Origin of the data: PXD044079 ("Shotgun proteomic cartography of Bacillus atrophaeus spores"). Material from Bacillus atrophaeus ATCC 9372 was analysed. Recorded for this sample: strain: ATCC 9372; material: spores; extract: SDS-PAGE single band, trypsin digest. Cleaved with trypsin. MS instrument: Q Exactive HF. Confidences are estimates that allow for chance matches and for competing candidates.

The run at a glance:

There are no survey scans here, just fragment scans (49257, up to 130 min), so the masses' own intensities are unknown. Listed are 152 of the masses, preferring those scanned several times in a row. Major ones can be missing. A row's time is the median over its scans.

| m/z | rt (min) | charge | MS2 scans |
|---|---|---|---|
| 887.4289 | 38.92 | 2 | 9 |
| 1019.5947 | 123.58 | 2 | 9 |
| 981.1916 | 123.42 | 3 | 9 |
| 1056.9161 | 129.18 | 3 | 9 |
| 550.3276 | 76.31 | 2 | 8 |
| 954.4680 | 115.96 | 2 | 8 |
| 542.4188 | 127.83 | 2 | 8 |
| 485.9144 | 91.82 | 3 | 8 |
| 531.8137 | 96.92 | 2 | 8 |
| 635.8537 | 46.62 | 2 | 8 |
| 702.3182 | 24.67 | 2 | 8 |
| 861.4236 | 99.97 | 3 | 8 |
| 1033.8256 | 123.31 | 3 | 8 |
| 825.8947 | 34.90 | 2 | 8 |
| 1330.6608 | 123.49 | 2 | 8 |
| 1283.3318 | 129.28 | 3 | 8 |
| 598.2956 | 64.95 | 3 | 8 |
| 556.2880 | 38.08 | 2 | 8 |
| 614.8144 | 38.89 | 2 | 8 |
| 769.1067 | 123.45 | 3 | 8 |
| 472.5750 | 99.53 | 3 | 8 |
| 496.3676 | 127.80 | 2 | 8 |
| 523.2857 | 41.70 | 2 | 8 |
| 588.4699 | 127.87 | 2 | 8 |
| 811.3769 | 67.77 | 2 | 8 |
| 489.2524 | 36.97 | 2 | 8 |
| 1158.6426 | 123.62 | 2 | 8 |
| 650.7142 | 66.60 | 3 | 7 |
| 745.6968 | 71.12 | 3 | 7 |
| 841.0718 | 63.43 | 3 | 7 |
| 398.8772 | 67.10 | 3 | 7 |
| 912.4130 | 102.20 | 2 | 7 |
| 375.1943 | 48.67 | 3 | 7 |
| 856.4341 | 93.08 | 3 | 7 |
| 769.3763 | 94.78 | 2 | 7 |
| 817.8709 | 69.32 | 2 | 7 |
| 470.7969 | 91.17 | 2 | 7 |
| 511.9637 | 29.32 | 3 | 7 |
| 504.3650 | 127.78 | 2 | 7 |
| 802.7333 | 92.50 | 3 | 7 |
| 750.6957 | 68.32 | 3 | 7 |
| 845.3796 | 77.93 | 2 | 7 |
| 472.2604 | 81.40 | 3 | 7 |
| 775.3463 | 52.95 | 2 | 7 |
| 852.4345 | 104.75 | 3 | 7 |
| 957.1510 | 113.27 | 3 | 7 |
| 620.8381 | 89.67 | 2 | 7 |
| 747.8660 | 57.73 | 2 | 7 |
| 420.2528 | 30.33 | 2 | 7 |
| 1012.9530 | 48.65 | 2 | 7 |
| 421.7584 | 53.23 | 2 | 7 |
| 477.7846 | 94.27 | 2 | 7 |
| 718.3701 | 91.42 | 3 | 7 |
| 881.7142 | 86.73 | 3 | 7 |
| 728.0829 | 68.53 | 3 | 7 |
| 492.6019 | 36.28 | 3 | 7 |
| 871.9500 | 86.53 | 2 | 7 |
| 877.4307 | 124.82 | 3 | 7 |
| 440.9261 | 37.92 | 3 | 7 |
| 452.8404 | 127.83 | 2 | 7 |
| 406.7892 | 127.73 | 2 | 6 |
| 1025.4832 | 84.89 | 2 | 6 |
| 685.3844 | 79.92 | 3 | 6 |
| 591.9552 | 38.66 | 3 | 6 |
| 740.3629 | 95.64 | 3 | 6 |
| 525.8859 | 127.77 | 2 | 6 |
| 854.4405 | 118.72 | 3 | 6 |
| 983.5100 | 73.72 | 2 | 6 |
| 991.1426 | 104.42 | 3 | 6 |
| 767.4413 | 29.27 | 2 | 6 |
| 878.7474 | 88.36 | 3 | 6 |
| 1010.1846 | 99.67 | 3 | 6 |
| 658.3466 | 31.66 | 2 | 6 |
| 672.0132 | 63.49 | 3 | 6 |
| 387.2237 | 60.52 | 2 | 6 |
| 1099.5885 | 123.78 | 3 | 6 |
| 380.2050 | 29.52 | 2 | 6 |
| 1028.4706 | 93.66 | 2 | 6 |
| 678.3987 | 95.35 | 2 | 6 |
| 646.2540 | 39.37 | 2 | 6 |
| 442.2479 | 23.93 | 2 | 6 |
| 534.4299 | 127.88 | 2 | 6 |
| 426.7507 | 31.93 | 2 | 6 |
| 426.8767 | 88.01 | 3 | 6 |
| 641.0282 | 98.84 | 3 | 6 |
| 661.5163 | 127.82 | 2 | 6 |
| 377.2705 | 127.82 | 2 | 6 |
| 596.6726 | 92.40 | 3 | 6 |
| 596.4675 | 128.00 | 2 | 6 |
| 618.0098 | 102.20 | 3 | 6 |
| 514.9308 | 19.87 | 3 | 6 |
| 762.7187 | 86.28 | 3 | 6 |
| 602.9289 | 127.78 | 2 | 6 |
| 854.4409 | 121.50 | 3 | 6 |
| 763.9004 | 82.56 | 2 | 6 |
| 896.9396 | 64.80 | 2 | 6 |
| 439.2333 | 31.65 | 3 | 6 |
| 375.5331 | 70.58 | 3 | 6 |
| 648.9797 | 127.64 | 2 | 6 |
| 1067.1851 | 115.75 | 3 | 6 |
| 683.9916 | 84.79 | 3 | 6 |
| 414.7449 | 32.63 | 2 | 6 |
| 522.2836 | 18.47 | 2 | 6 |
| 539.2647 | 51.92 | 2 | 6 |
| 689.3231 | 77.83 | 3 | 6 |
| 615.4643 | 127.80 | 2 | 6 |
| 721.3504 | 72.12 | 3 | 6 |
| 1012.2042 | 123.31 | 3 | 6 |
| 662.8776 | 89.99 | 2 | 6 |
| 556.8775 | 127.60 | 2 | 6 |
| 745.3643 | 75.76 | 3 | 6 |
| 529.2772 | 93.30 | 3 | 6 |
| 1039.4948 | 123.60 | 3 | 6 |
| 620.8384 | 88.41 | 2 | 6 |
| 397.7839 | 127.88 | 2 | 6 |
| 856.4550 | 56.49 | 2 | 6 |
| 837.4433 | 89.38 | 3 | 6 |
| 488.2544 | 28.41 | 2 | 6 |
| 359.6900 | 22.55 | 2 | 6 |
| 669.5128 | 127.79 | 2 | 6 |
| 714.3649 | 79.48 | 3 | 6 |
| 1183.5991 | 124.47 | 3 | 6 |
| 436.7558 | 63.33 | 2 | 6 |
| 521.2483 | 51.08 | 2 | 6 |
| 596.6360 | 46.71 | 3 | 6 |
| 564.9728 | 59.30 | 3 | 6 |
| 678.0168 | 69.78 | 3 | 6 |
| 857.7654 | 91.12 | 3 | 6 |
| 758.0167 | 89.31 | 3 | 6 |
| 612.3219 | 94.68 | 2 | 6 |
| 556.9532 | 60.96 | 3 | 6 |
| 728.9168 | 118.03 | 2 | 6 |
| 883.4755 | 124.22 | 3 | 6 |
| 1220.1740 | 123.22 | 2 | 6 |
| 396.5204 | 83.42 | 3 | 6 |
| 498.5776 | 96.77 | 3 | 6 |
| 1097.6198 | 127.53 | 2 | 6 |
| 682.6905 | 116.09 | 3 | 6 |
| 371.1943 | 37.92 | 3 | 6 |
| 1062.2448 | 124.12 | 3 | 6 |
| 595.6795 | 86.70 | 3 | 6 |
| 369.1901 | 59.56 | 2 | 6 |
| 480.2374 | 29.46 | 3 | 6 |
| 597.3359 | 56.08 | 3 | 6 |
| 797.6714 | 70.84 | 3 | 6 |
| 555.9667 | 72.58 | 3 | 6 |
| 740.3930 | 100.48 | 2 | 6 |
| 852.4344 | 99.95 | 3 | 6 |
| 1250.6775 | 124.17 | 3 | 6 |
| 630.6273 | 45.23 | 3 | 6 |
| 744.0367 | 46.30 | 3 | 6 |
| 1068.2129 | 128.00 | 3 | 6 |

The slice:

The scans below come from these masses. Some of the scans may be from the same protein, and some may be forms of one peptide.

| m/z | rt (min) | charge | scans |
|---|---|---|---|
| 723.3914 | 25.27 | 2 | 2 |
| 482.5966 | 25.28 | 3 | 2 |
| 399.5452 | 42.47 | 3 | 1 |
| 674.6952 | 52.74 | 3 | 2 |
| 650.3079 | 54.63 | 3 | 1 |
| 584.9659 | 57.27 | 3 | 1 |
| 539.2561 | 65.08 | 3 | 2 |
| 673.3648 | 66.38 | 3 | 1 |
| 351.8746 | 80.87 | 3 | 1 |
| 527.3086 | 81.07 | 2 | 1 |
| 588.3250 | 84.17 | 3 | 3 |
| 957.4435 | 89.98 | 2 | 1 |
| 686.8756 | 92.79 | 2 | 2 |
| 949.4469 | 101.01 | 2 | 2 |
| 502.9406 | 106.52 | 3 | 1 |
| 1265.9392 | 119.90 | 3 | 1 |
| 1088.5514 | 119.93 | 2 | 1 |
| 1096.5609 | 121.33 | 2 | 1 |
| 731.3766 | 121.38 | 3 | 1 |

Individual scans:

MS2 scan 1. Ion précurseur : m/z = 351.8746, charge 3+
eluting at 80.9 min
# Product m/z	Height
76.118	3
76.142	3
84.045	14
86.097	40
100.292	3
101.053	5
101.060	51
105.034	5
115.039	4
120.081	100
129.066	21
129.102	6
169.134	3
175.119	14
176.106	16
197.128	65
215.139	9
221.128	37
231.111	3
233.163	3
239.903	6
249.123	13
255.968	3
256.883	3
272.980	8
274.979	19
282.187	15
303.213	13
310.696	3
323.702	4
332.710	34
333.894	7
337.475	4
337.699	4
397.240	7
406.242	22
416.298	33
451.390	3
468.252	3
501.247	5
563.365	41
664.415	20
Best candidate: EIFTFLKR
Probability correct: 0.99
From: TetR family transcriptional regulator (BATR1942_15185, A0ABM5M1F8)
Matched peaks: 175.119 = y(1), 303.213 = y(2), 416.298 = y(3), 563.365 = y(4), 282.187 = y(4)++, 664.415 = y(5), 332.710 = y(5)++, 406.242 = y(6)++, 323.702 = y(5)-H2O++, 397.240 = y(6)-H2O++, 215.139 = a(2), 221.128 = internal FT-CO, 231.111 = internal FT-H2O, 249.123 = internal FT, 84.045 = Imm-E-H2O, 86.097 = Imm-L/I, 120.081 = Imm-F

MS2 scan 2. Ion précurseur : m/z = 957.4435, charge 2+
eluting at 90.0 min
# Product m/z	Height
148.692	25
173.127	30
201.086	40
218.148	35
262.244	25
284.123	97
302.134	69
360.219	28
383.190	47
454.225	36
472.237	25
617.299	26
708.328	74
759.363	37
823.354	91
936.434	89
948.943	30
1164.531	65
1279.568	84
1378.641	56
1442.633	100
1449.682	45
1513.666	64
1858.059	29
Best candidate: AETVAYDDLLDGGSM(ox)AAAK
Probability correct: 0.99
From: Ribosome-binding ATPase YchF (ychF, A0ABN3ZF30)
Matched peaks: 218.148 = y(2), 360.219 = y(4), 708.328 = y(8), 823.354 = y(9), 936.434 = y(10), 1164.531 = y(12), 1279.568 = y(13), 1442.633 = y(14), 1513.666 = y(15), 201.086 = b(2), 302.134 = b(3), 472.237 = b(5), 1378.641 = y(14)-CH4SO, 1449.682 = y(15)-CH4SO, 284.123 = b(3)-H2O, 383.190 = b(4)-H2O, 454.225 = b(5)-H2O, 617.299 = b(6)-H2O

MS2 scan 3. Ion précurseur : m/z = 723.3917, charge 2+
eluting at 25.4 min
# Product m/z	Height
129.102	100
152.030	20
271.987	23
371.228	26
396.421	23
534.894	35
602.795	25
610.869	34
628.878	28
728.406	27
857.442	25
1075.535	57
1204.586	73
Best candidate: LKEAFEQEKPAR
Probability correct: 0.90
From: Ribosome-binding ATPase YchF (ychF, A0ABN3ZF30)
Matched peaks: 728.406 = y(6), 857.442 = y(7), 1075.535 = y(9), 1204.586 = y(10), 602.795 = y(10)++, 371.228 = b(3)

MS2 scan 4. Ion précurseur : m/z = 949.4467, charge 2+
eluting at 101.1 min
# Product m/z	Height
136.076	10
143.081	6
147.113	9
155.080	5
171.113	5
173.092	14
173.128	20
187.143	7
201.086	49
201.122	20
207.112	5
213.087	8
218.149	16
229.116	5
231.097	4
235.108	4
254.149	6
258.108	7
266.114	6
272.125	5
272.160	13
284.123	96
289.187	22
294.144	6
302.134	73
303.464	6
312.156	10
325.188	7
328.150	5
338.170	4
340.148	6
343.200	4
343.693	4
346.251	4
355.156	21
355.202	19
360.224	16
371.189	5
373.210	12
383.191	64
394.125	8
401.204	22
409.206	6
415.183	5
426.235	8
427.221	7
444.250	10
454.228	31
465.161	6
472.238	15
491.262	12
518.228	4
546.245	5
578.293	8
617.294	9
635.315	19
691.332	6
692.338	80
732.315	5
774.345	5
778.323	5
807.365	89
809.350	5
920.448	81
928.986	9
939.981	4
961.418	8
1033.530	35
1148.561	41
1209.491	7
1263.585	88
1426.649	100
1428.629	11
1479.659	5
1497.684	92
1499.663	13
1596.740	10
Against scan 2, the neutral mass is about 15.99 Da lighter. The peaks in common include that scan's b(2), b(3), b(5), y(2) and y(4). Shifted by that mass: scan 2's y(8) to 692.338, y(9) to 807.365, y(10) to 920.448, y(12) to 1148.561, y(14) to 1426.649.
Best candidate: AETVAYDDLLDGGSMAAAK
Probability correct: 0.99
From: Ribosome-binding ATPase YchF (ychF, A0ABN3ZF30)
Matched peaks: 147.113 = y(1), 218.149 = y(2), 289.187 = y(3), 360.224 = y(4), 491.262 = y(5), 578.293 = y(6), 692.338 = y(8), 807.365 = y(9), 920.448 = y(10), 1033.530 = y(11), 1148.561 = y(12), 1426.649 = y(14), 1497.684 = y(15), 1596.740 = y(16), 201.086 = b(2), 302.134 = b(3), 401.204 = b(4), 472.238 = b(5), 1263.585 = b(12), 201.122 = y(2)-NH3, 272.160 = y(3)-NH3, 343.200 = y(4)-NH3, 1479.659 = y(15)-H2O, 284.123 = b(3)-H2O, 383.191 = b(4)-H2O, 454.228 = b(5)-H2O, 617.294 = b(6)-H2O, 732.315 = b(7)-H2O, 173.092 = a(2), 373.210 = a(4), 143.081 = internal AA, 171.113 = internal VA, 207.112 = internal AY-CO, 213.087 = internal ET-H2O, 229.116 = internal DL, 231.097 = internal ET, 235.108 = internal AY, 394.125 = internal YDD, 465.161 = internal AYDD, 136.076 = Imm-Y

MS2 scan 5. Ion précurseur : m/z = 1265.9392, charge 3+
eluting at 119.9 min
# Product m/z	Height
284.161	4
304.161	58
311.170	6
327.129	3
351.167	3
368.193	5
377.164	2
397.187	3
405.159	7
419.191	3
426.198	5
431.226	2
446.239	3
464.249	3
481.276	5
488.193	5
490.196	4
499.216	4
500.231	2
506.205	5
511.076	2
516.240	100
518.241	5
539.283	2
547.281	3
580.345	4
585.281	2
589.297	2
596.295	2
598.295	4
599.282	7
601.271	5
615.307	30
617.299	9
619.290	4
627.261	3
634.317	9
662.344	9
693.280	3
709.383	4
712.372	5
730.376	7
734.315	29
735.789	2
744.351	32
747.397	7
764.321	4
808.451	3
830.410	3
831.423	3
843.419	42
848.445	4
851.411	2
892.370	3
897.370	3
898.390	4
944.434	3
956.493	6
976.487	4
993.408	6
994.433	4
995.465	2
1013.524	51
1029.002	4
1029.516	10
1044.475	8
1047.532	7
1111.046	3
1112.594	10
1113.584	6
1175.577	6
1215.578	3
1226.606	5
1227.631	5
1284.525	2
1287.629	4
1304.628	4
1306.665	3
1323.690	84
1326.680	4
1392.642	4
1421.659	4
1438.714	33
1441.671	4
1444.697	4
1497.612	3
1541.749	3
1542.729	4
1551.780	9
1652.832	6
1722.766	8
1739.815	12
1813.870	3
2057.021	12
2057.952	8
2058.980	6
Best candidate: STLFNAITQAGAESANYPFC(cam)TIDPNVGIVEVPDER
Probability correct: 0.99
From: Ribosome-binding ATPase YchF (ychF, A0ABN3ZF30)
Matched peaks: 304.161 = y(2), 419.191 = y(3), 516.240 = y(4), 615.307 = y(5), 744.351 = y(6), 843.419 = y(7), 956.493 = y(8), 1013.524 = y(9), 1112.594 = y(10), 1323.690 = y(12), 662.344 = y(12)++, 1438.714 = y(13), 1551.780 = y(14), 1652.832 = y(15), 2057.021 = y(18), 1029.002 = y(18)++, 634.317 = b(6), 747.397 = b(7), 848.445 = b(8), 1047.532 = b(10), 1304.628 = b(13), 1739.815 = b(17), 499.216 = y(4)-NH3, 1306.665 = y(12)-NH3, 284.161 = b(3)-H2O, 431.226 = b(4)-H2O, 617.299 = b(6)-NH3, 730.376 = b(7)-NH3, 831.423 = b(8)-NH3, 1029.516 = b(10)-H2O, 1287.629 = b(13)-NH3, 1444.697 = b(15)-H2O, 1722.766 = b(17)-NH3, 311.170 = internal PNV, 327.129 = internal DPN, 368.193 = internal PNVG, 405.159 = internal PFC(cam), 426.198 = internal DPNV, 446.239 = internal LFNA, 481.276 = internal PNVGI, 490.196 = internal C(cam)TID, 506.205 = internal PFC(cam)T, 580.345 = internal PNVGIV, 619.290 = internal PFC(cam)TI, 734.315 = internal PFC(cam)TID

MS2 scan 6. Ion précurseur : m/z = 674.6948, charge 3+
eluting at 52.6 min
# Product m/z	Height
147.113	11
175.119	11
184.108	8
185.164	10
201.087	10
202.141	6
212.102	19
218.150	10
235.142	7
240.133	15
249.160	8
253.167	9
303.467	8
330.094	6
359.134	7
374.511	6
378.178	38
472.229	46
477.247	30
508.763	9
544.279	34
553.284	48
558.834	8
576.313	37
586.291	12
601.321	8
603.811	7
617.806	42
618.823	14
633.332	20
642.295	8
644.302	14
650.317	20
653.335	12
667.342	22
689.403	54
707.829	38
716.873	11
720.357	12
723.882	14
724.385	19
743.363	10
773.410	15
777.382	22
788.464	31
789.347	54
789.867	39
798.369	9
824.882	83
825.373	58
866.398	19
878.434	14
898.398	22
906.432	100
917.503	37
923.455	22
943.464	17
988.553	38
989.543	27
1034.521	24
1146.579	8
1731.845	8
Best candidate: IREYASGEKAEVIVVC(cam)AK
Probability correct: 0.99
From: Ribosome-binding ATPase YchF (ychF, A0ABN3ZF30)
Matched peaks: 147.113 = y(1), 218.150 = y(2), 378.178 = y(3), 477.247 = y(4), 576.313 = y(5), 689.403 = y(6), 788.464 = y(7), 917.503 = y(8), 988.553 = y(9), 558.834 = y(10)++, 633.332 = b(5), 720.357 = b(6), 777.382 = b(7), 906.432 = b(8), 1034.521 = b(9), 553.284 = b(10)++, 617.806 = b(11)++, 667.342 = b(12)++, 723.882 = b(13)++, 773.410 = b(14)++, 253.167 = b(2)-NH3, 544.279 = b(4)-H2O, 508.763 = b(9)-H2O++, 878.434 = a(8), 201.087 = internal AE, 724.385 = b(13)++ iso1

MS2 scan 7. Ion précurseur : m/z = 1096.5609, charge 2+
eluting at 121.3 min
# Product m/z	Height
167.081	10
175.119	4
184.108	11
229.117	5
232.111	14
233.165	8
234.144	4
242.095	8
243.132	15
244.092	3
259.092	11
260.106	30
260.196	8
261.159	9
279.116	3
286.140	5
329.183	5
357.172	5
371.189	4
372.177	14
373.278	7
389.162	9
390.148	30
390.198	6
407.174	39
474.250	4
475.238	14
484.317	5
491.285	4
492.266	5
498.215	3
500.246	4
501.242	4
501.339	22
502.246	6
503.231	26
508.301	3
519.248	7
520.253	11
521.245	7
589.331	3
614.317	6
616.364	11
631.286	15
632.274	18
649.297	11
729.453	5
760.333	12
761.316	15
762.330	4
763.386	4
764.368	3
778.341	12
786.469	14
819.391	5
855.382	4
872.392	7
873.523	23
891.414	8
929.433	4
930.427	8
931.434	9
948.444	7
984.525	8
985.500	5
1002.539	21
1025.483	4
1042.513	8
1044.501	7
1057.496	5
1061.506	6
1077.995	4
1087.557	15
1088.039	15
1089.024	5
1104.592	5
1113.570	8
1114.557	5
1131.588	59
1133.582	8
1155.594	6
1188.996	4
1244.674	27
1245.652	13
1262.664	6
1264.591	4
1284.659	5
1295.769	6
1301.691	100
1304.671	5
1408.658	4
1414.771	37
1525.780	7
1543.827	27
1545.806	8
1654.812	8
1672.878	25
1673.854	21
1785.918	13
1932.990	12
Best candidate: QMFLEELGIEESGLDQLIK
Probability correct: 0.99
From: Ribosome-binding ATPase YchF (ychF, A0ABN3ZF30)
Matched peaks: 260.196 = y(2), 373.278 = y(3), 501.339 = y(4), 616.364 = y(5), 729.453 = y(6), 786.469 = y(7), 1002.539 = y(9), 1131.588 = y(10), 1244.674 = y(11), 1301.691 = y(12), 1414.771 = y(13), 1543.827 = y(14), 1672.878 = y(15), 1785.918 = y(16), 1932.990 = y(17), 260.106 = b(2), 407.174 = b(3), 520.253 = b(4), 649.297 = b(5), 778.341 = b(6), 891.414 = b(7), 948.444 = b(8), 484.317 = y(4)-NH3, 984.525 = y(9)-H2O, 1113.570 = y(10)-H2O, 1114.557 = y(10)-NH3, 614.317 = y(11)-NH3++, 1284.659 = y(12)-NH3, 242.095 = b(2)-H2O, 389.162 = b(3)-H2O, 390.148 = b(3)-NH3, 502.246 = b(4)-H2O, 503.231 = b(4)-NH3, 631.286 = b(5)-H2O, 632.274 = b(5)-NH3, 760.333 = b(6)-H2O, 761.316 = b(6)-NH3, 930.427 = b(8)-H2O, 931.434 = b(8)-NH3, 1044.501 = b(9)-NH3, 232.111 = a(2), 492.266 = a(4), 1087.557 = precursor-H2O++, 1088.039 = precursor-NH3++, 229.117 = internal LD, 233.165 = internal FL-CO, 243.132 = internal LE, 244.092 = internal DQ, 259.092 = internal EE, 261.159 = internal FL, 279.116 = internal MF, 286.140 = internal GLD, 357.172 = internal LDQ, 372.177 = internal LEE, 390.198 = internal FLE

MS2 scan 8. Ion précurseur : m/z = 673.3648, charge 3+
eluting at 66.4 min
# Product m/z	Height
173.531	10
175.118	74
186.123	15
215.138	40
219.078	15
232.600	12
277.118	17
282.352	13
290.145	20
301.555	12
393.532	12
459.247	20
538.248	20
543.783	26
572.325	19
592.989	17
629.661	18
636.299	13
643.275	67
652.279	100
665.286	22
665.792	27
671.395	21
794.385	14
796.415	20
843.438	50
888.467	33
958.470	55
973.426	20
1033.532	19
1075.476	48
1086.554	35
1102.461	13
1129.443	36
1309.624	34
Best candidate: LEGKEYIVKDGDVIHFR
Probability correct: 0.99
From: Ribosome-binding ATPase YchF (ychF, A0ABN3ZF30)
Matched peaks: 175.118 = y(1), 459.247 = y(3), 572.325 = y(4), 671.395 = y(5), 843.438 = y(7), 958.470 = y(8), 1086.554 = y(9), 543.783 = y(9)++, 888.467 = y(15)++, 215.138 = a(2)

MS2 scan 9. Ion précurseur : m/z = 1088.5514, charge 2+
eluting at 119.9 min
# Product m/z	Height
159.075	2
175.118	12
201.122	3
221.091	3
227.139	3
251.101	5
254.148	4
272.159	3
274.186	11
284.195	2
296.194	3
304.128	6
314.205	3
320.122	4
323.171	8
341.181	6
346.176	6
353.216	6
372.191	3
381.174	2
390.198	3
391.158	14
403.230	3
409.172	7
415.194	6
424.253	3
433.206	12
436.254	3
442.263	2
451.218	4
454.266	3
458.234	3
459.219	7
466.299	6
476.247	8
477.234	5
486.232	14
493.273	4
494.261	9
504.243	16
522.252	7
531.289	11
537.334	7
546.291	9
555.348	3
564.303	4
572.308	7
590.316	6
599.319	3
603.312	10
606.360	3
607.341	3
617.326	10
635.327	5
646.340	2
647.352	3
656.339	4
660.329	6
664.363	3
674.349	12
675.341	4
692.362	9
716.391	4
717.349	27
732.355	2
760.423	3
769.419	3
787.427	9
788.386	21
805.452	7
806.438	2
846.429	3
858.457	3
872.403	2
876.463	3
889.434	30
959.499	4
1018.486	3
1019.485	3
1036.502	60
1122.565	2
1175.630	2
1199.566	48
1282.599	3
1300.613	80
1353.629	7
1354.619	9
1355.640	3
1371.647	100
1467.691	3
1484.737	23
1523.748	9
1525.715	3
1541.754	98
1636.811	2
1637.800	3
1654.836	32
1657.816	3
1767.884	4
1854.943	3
Best candidate: ASYSLLGLATYFTAGEQEVR
Probability correct: 0.99
From: Ribosome-binding ATPase YchF (ychF, A0ABN3ZF30)
Matched peaks: 175.118 = y(1), 274.186 = y(2), 403.230 = y(3), 531.289 = y(4), 660.329 = y(5), 717.349 = y(6), 788.386 = y(7), 889.434 = y(8), 1036.502 = y(9), 1199.566 = y(10), 1300.613 = y(11), 1371.647 = y(12), 1484.737 = y(13), 1541.754 = y(14), 1654.836 = y(15), 1854.943 = y(17), 159.075 = b(2), 409.172 = b(4), 522.252 = b(5), 692.362 = b(7), 805.452 = b(8), 872.403 = y(8)-NH3, 1018.486 = y(9)-H2O, 1019.485 = y(9)-NH3, 1282.599 = y(11)-H2O, 1353.629 = y(12)-H2O, 1354.619 = y(12)-NH3, 1467.691 = y(13)-NH3, 1523.748 = y(14)-H2O, 1636.811 = y(15)-H2O, 1637.800 = y(15)-NH3, 304.128 = b(3)-H2O, 391.158 = b(4)-H2O, 504.243 = b(5)-H2O, 617.326 = b(6)-H2O, 674.349 = b(7)-H2O, 787.427 = b(8)-H2O, 858.457 = b(9)-H2O, 1122.565 = b(11)-H2O, 381.174 = a(4), 494.261 = a(5), 664.363 = a(7), 201.122 = internal SL, 251.101 = internal SY, 284.195 = internal LLG, 296.194 = internal SLL-H2O, 314.205 = internal SLL, 451.218 = internal SYSL

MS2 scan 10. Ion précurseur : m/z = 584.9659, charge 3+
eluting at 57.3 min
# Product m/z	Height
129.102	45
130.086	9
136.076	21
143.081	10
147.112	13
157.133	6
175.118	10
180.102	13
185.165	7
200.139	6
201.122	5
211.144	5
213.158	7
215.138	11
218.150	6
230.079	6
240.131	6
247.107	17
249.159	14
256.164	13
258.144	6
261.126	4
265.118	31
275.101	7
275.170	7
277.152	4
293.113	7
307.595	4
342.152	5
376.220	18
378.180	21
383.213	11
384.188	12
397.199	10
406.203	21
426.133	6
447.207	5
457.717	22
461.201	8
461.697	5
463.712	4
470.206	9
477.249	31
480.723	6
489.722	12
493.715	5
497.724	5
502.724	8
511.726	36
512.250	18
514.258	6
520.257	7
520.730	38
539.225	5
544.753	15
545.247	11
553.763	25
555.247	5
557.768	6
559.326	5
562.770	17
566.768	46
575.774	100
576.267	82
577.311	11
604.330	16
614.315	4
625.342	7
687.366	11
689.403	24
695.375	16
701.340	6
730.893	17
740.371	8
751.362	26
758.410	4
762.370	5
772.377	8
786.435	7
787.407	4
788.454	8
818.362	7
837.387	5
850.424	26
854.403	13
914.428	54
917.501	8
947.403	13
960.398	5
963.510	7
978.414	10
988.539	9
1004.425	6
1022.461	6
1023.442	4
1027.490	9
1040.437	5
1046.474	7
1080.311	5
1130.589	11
Against scan 6, this peptide measures about 269.19 Da lighter. The peaks in common include that scan's y(1), y(2), y(3), y(4) and y(6).
Best candidate: EYASGEKAEVIVVC(cam)AK
Probability correct: 0.99
From: Ribosome-binding ATPase YchF (ychF, A0ABN3ZF30)
Matched peaks: 147.112 = y(1), 218.150 = y(2), 378.180 = y(3), 477.249 = y(4), 689.403 = y(6), 695.375 = y(13)++, 730.893 = y(14)++, 293.113 = b(2), 129.102 = y(1)-H2O, 130.086 = y(1)-NH3, 200.139 = y(2)-H2O, 201.122 = y(2)-NH3, 275.101 = b(2)-H2O, 818.362 = b(8)-H2O, 947.403 = b(9)-H2O, 1046.474 = b(10)-H2O, 265.118 = a(2), 136.076 = Imm-Y
Further peaks fit a co-eluting peptide: AAIYM(ox)DITQK [z=2] - 143.081 = b(2), 256.164 = b(3), 275.170 = y(2), 376.220 = y(3), 604.330 = y(5), 751.362 = y(6), 914.428 = y(7)

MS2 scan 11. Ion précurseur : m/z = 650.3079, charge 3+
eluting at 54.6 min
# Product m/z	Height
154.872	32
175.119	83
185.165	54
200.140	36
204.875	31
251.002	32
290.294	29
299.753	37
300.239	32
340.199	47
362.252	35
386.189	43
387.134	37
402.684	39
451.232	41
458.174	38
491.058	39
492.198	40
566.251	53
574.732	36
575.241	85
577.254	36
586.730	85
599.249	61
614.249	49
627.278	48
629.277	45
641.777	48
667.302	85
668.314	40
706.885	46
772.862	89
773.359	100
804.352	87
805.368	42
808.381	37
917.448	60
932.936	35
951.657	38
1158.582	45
Best candidate: GM(ox)KAPEC(cam)AGIIHTDFER via the M+1 peak
Probability correct: 0.99
From: Ribosome-binding ATPase YchF (ychF, A0ABN3ZF30)
Matched peaks: 175.119 = y(1), 451.232 = y(3), 566.251 = y(4), 667.302 = y(5), 804.352 = y(6), 402.684 = y(6)++, 917.448 = y(7), 1158.582 = y(10), 772.862 = y(13)++, 808.381 = y(14)++, 340.199 = b(4)-CH4SO, 386.189 = b(4)-H2O, 387.134 = internal PEC(cam), 773.359 = y(13)++ iso1

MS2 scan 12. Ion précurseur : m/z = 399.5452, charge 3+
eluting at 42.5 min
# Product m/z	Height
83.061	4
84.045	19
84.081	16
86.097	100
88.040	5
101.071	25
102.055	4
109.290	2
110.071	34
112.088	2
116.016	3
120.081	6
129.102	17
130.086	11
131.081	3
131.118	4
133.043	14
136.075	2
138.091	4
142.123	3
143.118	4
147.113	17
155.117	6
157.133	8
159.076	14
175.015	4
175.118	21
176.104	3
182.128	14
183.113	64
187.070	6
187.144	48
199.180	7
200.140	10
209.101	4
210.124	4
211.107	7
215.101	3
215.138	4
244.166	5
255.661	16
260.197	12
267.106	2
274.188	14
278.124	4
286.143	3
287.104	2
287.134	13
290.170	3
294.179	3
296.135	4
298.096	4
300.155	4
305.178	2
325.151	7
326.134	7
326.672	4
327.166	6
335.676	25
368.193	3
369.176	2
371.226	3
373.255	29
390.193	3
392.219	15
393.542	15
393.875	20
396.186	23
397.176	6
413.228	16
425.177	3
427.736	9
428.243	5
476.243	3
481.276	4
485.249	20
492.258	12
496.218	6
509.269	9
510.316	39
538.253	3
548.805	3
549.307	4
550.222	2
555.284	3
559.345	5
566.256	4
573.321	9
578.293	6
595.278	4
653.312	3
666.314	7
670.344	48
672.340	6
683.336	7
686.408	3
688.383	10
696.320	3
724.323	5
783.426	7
Best candidate: QVDAIC(cam)HVVR
Probability correct: 0.99
From: Ribosome-binding ATPase YchF (ychF, A0ABN3ZF30)
Matched peaks: 175.118 = y(1), 274.188 = y(2), 373.255 = y(3), 510.316 = y(4), 255.661 = y(4)++, 670.344 = y(5), 335.676 = y(5)++, 783.426 = y(6), 392.219 = y(6)++, 427.736 = y(7)++, 485.249 = y(8)++, 653.312 = y(5)-NH3, 327.166 = y(5)-NH3++, 476.243 = y(8)-H2O++, 210.124 = b(2)-H2O, 211.107 = b(2)-NH3, 325.151 = b(3)-H2O, 326.134 = b(3)-NH3, 396.186 = b(4)-H2O, 397.176 = b(4)-NH3, 509.269 = b(5)-H2O, 101.071 = a(1), 200.140 = a(2), 393.542 = precursor-H2O+++, 159.076 = internal DA-CO, 187.070 = internal DA, 215.101 = internal VD, 298.096 = internal C(cam)H, 300.155 = internal DAI, 84.045 = Imm-Q-NH3, 86.097 = Imm-L/I, 88.040 = Imm-D, 110.071 = Imm-H, 112.088 = Imm-R-NH3, 133.043 = Imm-C(cam), 393.875 = precursor-H2O+++ iso1

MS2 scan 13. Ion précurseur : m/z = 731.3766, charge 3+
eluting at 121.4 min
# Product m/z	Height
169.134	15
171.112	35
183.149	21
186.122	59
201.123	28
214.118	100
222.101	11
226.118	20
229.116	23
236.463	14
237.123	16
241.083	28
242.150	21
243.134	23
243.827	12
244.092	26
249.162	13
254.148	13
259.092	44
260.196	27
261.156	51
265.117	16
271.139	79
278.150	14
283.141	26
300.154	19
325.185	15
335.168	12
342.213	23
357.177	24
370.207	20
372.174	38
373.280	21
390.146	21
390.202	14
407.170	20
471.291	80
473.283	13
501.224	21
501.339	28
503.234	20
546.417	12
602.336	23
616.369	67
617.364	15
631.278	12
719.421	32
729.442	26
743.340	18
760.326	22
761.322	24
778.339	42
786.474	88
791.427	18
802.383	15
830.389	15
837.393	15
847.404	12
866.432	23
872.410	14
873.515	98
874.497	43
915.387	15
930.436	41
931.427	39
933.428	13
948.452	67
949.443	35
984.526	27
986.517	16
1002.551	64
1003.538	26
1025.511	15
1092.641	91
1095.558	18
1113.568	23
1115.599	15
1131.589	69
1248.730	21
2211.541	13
Same neutral mass as scan 7, in a different charge state and at about the same time. The peaks in common include scan 7's y(2), y(3), y(4), y(5), y(6), y(7), y(9) and y(10).
Best candidate: QMFLEELGIEESGLDQLIK
Probability correct: 0.99
From: Ribosome-binding ATPase YchF (ychF, A0ABN3ZF30)
Matched peaks: 260.196 = y(2), 373.280 = y(3), 501.339 = y(4), 616.369 = y(5), 729.442 = y(6), 786.474 = y(7), 873.515 = y(8), 1002.551 = y(9), 1131.589 = y(10), 407.170 = b(3), 778.339 = b(6), 948.452 = b(8), 984.526 = y(9)-H2O, 1113.568 = y(10)-H2O, 390.146 = b(3)-NH3, 503.234 = b(4)-NH3, 760.326 = b(6)-H2O, 761.322 = b(6)-NH3, 930.436 = b(8)-H2O, 931.427 = b(8)-NH3, 300.154 = internal ELG, 357.177 = internal LDQ, 372.174 = internal LEE, 390.202 = internal FLE

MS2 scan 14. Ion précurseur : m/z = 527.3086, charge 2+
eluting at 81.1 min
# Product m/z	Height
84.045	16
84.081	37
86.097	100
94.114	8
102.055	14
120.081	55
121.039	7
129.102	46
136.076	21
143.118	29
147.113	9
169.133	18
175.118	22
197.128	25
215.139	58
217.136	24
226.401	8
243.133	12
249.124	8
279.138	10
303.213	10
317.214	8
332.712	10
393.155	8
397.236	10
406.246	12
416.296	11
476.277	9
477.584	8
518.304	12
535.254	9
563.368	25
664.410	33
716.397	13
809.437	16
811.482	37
Same neutral mass as scan 1, in a different charge state and at about the same time. The peaks in common include scan 1's y(1), y(2), y(3), y(4), y(5), y(5)++ and y(6)++.
Best candidate: EIFTFLKR
Probability correct: 0.99
From: TetR family transcriptional regulator (BATR1942_15185, A0ABM5M1F8)
Matched peaks: 175.118 = y(1), 303.213 = y(2), 416.296 = y(3), 563.368 = y(4), 664.410 = y(5), 332.712 = y(5)++, 811.482 = y(6), 406.246 = y(6)++, 243.133 = b(2), 397.236 = y(6)-H2O++, 102.055 = a(1), 215.139 = a(2), 518.304 = precursor-H2O++, 249.124 = internal FT, 84.045 = Imm-E-H2O, 84.081 = Imm-K-NH3, 86.097 = Imm-L/I, 120.081 = Imm-F

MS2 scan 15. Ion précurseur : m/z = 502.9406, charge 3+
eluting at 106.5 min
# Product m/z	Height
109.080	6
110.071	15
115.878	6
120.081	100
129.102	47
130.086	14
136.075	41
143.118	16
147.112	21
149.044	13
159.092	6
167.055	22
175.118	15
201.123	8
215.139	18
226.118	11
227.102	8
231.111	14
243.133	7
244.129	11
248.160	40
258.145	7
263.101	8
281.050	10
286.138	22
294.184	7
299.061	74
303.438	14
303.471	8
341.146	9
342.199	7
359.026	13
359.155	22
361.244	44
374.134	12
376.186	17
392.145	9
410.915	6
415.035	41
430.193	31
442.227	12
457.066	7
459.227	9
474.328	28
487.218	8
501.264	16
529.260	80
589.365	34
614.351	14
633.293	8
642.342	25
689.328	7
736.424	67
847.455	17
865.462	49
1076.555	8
Best candidate: DKDAVIEFDILTK
Probability correct: 0.99
From: Ribosome-binding ATPase YchF (ychF, A0ABN3ZF30)
Matched peaks: 147.112 = y(1), 248.160 = y(2), 361.244 = y(3), 474.328 = y(4), 736.424 = y(6), 865.462 = y(7), 244.129 = b(2), 359.155 = b(3), 430.193 = b(4), 529.260 = b(5), 642.342 = b(6), 129.102 = y(1)-H2O, 130.086 = y(1)-NH3, 847.455 = y(7)-H2O, 226.118 = b(2)-H2O, 227.102 = b(2)-NH3, 341.146 = b(3)-H2O, 501.264 = a(5), 614.351 = a(6), 215.139 = internal LT, 243.133 = internal IE, 263.101 = internal FD, 286.138 = internal DAV, 342.199 = internal VIE, 374.134 = internal EFD-H2O, 376.186 = internal FDI, 392.145 = internal EFD, 120.081 = Imm-F

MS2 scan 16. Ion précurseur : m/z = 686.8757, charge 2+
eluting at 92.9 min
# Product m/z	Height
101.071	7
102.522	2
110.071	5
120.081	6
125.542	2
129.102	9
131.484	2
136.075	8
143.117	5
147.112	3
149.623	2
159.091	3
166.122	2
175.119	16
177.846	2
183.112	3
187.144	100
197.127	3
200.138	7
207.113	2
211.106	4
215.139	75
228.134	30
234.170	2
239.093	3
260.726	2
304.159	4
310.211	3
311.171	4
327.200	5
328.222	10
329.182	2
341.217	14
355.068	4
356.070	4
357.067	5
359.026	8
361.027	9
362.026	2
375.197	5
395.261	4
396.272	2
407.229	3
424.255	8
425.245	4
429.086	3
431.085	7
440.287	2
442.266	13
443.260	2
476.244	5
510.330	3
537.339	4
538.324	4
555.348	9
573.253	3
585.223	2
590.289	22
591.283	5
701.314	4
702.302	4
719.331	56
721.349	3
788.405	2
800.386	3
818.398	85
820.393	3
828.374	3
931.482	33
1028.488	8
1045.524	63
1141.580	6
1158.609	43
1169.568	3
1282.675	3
Best candidate: TIINLVENTAER
Probability correct: 0.99
From: TetR family transcriptional regulator (BATR1942_15185, A0ABM5M1F8)
Matched peaks: 175.119 = y(1), 304.159 = y(2), 375.197 = y(3), 476.244 = y(4), 590.289 = y(5), 719.331 = y(6), 818.398 = y(7), 931.482 = y(8), 1045.524 = y(9), 1158.609 = y(10), 215.139 = b(2), 328.222 = b(3), 442.266 = b(4), 555.348 = b(5), 701.314 = y(6)-H2O, 702.302 = y(6)-NH3, 800.386 = y(7)-H2O, 1028.488 = y(9)-NH3, 1141.580 = y(10)-NH3, 197.127 = b(2)-H2O, 310.211 = b(3)-H2O, 424.255 = b(4)-H2O, 537.339 = b(5)-H2O, 538.324 = b(5)-NH3, 187.144 = a(2), 200.138 = internal IN-CO, 228.134 = internal IN, 327.200 = internal NLV, 341.217 = internal IIN, 440.287 = internal INLV

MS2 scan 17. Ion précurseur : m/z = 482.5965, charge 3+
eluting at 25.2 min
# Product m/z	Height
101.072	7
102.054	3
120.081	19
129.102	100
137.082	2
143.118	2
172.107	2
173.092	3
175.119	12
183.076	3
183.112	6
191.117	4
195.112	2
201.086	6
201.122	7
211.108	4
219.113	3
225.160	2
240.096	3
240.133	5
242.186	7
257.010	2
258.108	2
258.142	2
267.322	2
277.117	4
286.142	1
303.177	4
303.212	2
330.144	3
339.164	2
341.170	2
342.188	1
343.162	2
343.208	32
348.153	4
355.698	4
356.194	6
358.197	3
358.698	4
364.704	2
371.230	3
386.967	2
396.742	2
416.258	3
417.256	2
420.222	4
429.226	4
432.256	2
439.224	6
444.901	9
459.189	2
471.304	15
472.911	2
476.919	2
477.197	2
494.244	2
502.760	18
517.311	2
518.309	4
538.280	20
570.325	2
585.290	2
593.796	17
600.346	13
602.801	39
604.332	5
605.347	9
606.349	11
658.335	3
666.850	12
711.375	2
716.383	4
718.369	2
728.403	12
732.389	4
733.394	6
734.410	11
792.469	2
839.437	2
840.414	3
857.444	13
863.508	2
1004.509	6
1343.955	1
Same neutral mass as scan 3, at another charge and at about the same time. Shared peaks include scan 3's b(3), y(6), y(7) and y(10)++.
Best candidate: LKEAFEQEKPAR
Probability correct: 0.99
From: Ribosome-binding ATPase YchF (ychF, A0ABN3ZF30)
Matched peaks: 175.119 = y(1), 343.208 = y(3), 172.107 = y(3)++, 471.304 = y(4), 600.346 = y(5), 728.403 = y(6), 364.704 = y(6)++, 857.444 = y(7), 429.226 = y(7)++, 1004.509 = y(8), 502.760 = y(8)++, 538.280 = y(9)++, 602.801 = y(10)++, 666.850 = y(11)++, 444.901 = y(11)+++, 242.186 = b(2), 371.230 = b(3), 718.369 = b(6), 711.375 = y(6)-NH3, 355.698 = y(6)-H2O++, 356.194 = y(6)-NH3++, 839.437 = y(7)-H2O, 840.414 = y(7)-NH3, 420.222 = y(7)-H2O++, 494.244 = y(8)-NH3++, 593.796 = y(10)-H2O++, 658.335 = y(11)-NH3++, 225.160 = b(2)-NH3, 476.919 = precursor-NH3+++, 173.092 = internal EA-CO, 183.076 = internal EA-H2O, 191.117 = internal AF-CO, 201.086 = internal EA, 219.113 = internal AF, 240.096 = internal EQ-H2O, 240.133 = internal KE-H2O, 258.108 = internal EQ, 258.142 = internal KE, 277.117 = internal FE, 330.144 = internal EAF-H2O, 348.153 = internal EAF, 477.197 = internal EAFE, 101.072 = Imm-Q, 102.054 = Imm-E, 120.081 = Imm-F

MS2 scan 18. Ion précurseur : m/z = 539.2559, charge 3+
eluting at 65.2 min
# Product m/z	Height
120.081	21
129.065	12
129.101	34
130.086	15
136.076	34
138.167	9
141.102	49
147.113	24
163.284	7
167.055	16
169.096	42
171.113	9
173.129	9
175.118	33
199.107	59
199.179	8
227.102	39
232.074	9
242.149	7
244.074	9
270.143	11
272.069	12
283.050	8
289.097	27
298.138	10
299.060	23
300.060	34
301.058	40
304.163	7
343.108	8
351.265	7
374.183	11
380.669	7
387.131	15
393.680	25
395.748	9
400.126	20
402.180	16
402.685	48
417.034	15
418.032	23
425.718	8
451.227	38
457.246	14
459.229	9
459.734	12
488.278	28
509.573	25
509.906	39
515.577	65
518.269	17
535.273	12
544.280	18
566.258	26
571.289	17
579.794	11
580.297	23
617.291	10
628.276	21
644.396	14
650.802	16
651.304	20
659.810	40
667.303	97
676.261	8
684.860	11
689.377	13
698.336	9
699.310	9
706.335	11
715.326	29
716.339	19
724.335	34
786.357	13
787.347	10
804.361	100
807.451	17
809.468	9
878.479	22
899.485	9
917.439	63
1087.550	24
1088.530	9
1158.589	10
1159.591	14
Best candidate: APEC(cam)AGIIHTDFER
Probability correct: 0.99
From: Ribosome-binding ATPase YchF (ychF, A0ABN3ZF30)
Matched peaks: 175.118 = y(1), 304.163 = y(2), 451.227 = y(3), 566.258 = y(4), 667.303 = y(5), 804.361 = y(6), 402.685 = y(6)++, 917.439 = y(7), 459.229 = y(7)++, 1087.550 = y(9), 544.280 = y(9)++, 1158.589 = y(10), 579.794 = y(10)++, 659.810 = y(11)++, 724.335 = y(12)++, 515.577 = y(13)+++, 169.096 = b(2), 298.138 = b(3), 699.310 = b(7), 786.357 = y(6)-H2O, 787.347 = y(6)-NH3, 393.680 = y(6)-H2O++, 535.273 = y(9)-H2O++, 571.289 = y(10)-NH3++, 650.802 = y(11)-H2O++, 651.304 = y(11)-NH3++, 715.326 = y(12)-H2O++, 141.102 = a(2), 270.143 = a(3), 129.065 = internal AG, 171.113 = internal GI, 199.107 = internal PE-CO, 227.102 = internal PE, 232.074 = internal C(cam)A, 242.149 = internal AGI, 289.097 = internal C(cam)AG, 387.131 = internal PEC(cam), 402.180 = internal C(cam)AGI, 628.276 = internal PEC(cam)AGI, 120.081 = Imm-F, 1159.591 = y(10) iso1

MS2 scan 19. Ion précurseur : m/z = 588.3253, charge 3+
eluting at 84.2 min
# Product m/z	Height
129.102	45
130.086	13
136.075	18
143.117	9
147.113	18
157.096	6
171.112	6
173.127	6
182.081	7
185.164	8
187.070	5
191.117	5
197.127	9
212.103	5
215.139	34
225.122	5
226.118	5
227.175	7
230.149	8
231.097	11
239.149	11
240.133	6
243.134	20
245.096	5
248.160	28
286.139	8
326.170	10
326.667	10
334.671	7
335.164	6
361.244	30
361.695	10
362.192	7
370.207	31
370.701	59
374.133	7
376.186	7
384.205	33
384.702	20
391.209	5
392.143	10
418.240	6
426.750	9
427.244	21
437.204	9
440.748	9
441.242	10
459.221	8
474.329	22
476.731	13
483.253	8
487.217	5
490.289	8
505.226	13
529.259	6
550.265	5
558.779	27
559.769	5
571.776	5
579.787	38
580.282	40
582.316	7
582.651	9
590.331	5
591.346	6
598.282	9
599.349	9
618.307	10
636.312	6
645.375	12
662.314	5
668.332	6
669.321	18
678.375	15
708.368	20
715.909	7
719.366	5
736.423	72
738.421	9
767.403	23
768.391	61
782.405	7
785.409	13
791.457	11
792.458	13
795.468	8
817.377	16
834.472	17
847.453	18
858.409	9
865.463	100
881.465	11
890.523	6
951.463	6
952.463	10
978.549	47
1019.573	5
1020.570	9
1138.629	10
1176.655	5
Against scan 15, the neutral mass is about 256.15 Da heavier. Shared peaks include scan 15's y(1), y(2), y(3), y(4), y(6) and y(7). Moved by the same mass: scan 15's b(5) to 785.409 (b(7) here).
Best candidate: QKDKDAVIEFDILTK
Probability correct: 0.99
From: Ribosome-binding ATPase YchF (ychF, A0ABN3ZF30)
Matched peaks: 147.113 = y(1), 248.160 = y(2), 361.244 = y(3), 474.329 = y(4), 736.423 = y(6), 865.463 = y(7), 978.549 = y(8), 785.409 = b(7), 129.102 = y(1)-H2O, 130.086 = y(1)-NH3, 230.149 = y(2)-H2O, 847.453 = y(7)-H2O, 239.149 = b(2)-H2O, 240.133 = b(2)-NH3, 483.253 = b(4)-NH3, 598.282 = b(5)-NH3, 668.332 = b(6)-H2O, 669.321 = b(6)-NH3, 334.671 = b(6)-H2O++, 335.164 = b(6)-NH3++, 767.403 = b(7)-H2O, 768.391 = b(7)-NH3, 384.205 = b(7)-H2O++, 384.702 = b(7)-NH3++, 881.465 = b(8)-NH3, 440.748 = b(8)-H2O++, 441.242 = b(8)-NH3++, 636.312 = b(11)-H2O++, 582.316 = precursor-H2O+++, 582.651 = precursor-NH3+++, 143.117 = internal AV-CO, 171.112 = internal AV, 187.070 = internal DA, 197.127 = internal LT-H2O, 215.139 = internal LT, 225.122 = internal IE-H2O, 227.175 = internal IL, 243.134 = internal IE, 286.139 = internal DAV, 374.133 = internal EFD-H2O, 376.186 = internal FDI, 392.143 = internal EFD, 505.226 = internal IEFD

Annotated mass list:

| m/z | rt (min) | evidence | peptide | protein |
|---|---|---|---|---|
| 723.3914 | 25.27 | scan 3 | LKEAFEQEKPAR | ychF |
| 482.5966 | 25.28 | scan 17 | LKEAFEQEKPAR | ychF |
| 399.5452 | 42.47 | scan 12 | QVDAIC(cam)HVVR | ychF |
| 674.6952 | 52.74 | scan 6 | IREYASGEKAEVIVVC(cam)AK | ychF |
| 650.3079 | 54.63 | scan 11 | GM(ox)KAPEC(cam)AGIIHTDFER via the M+1 peak | ychF |
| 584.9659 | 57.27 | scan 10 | EYASGEKAEVIVVC(cam)AK | ychF |
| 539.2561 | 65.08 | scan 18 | APEC(cam)AGIIHTDFER | ychF |
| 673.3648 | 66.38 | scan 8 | LEGKEYIVKDGDVIHFR | ychF |
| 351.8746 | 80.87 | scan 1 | EIFTFLKR | TetR family transcriptional regulator (A0ABM5M1F8) |
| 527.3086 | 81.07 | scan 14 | EIFTFLKR | TetR family transcriptional regulator (A0ABM5M1F8) |
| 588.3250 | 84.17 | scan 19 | QKDKDAVIEFDILTK | ychF |
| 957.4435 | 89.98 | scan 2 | AETVAYDDLLDGGSM(ox)AAAK | ychF |
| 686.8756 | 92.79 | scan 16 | TIINLVENTAER | TetR family transcriptional regulator (A0ABM5M1F8) |
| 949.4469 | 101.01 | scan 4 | AETVAYDDLLDGGSMAAAK | ychF |
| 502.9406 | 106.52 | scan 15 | DKDAVIEFDILTK | ychF |
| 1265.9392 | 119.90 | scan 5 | STLFNAITQAGAESANYPFC(cam)TIDPNVGIVEVPDER | ychF |
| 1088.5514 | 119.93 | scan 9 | ASYSLLGLATYFTAGEQEVR | ychF |
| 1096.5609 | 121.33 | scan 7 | QMFLEELGIEESGLDQLIK | ychF |
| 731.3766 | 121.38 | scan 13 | QMFLEELGIEESGLDQLIK | ychF |

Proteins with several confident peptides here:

- Scans 1, 14 and 16: 2 peptides of TetR family transcriptional regulator (BATR1942_15185, A0ABM5M1F8). These scans cover residues 154-165 and 182-189 of its 194 residues.
- Scans 2, 3, 4, 5, 6, 7, 8, 9, 10, 11, 12, 13, 15, 17, 18 and 19: 13 peptides of Ribosome-binding ATPase YchF (ychF, A0ABN3ZF30). These scans cover residues 16-50, 96-105, 153-179, 225-242, 256-294, 301-317, 322-340 and 347-363 of its 366 residues.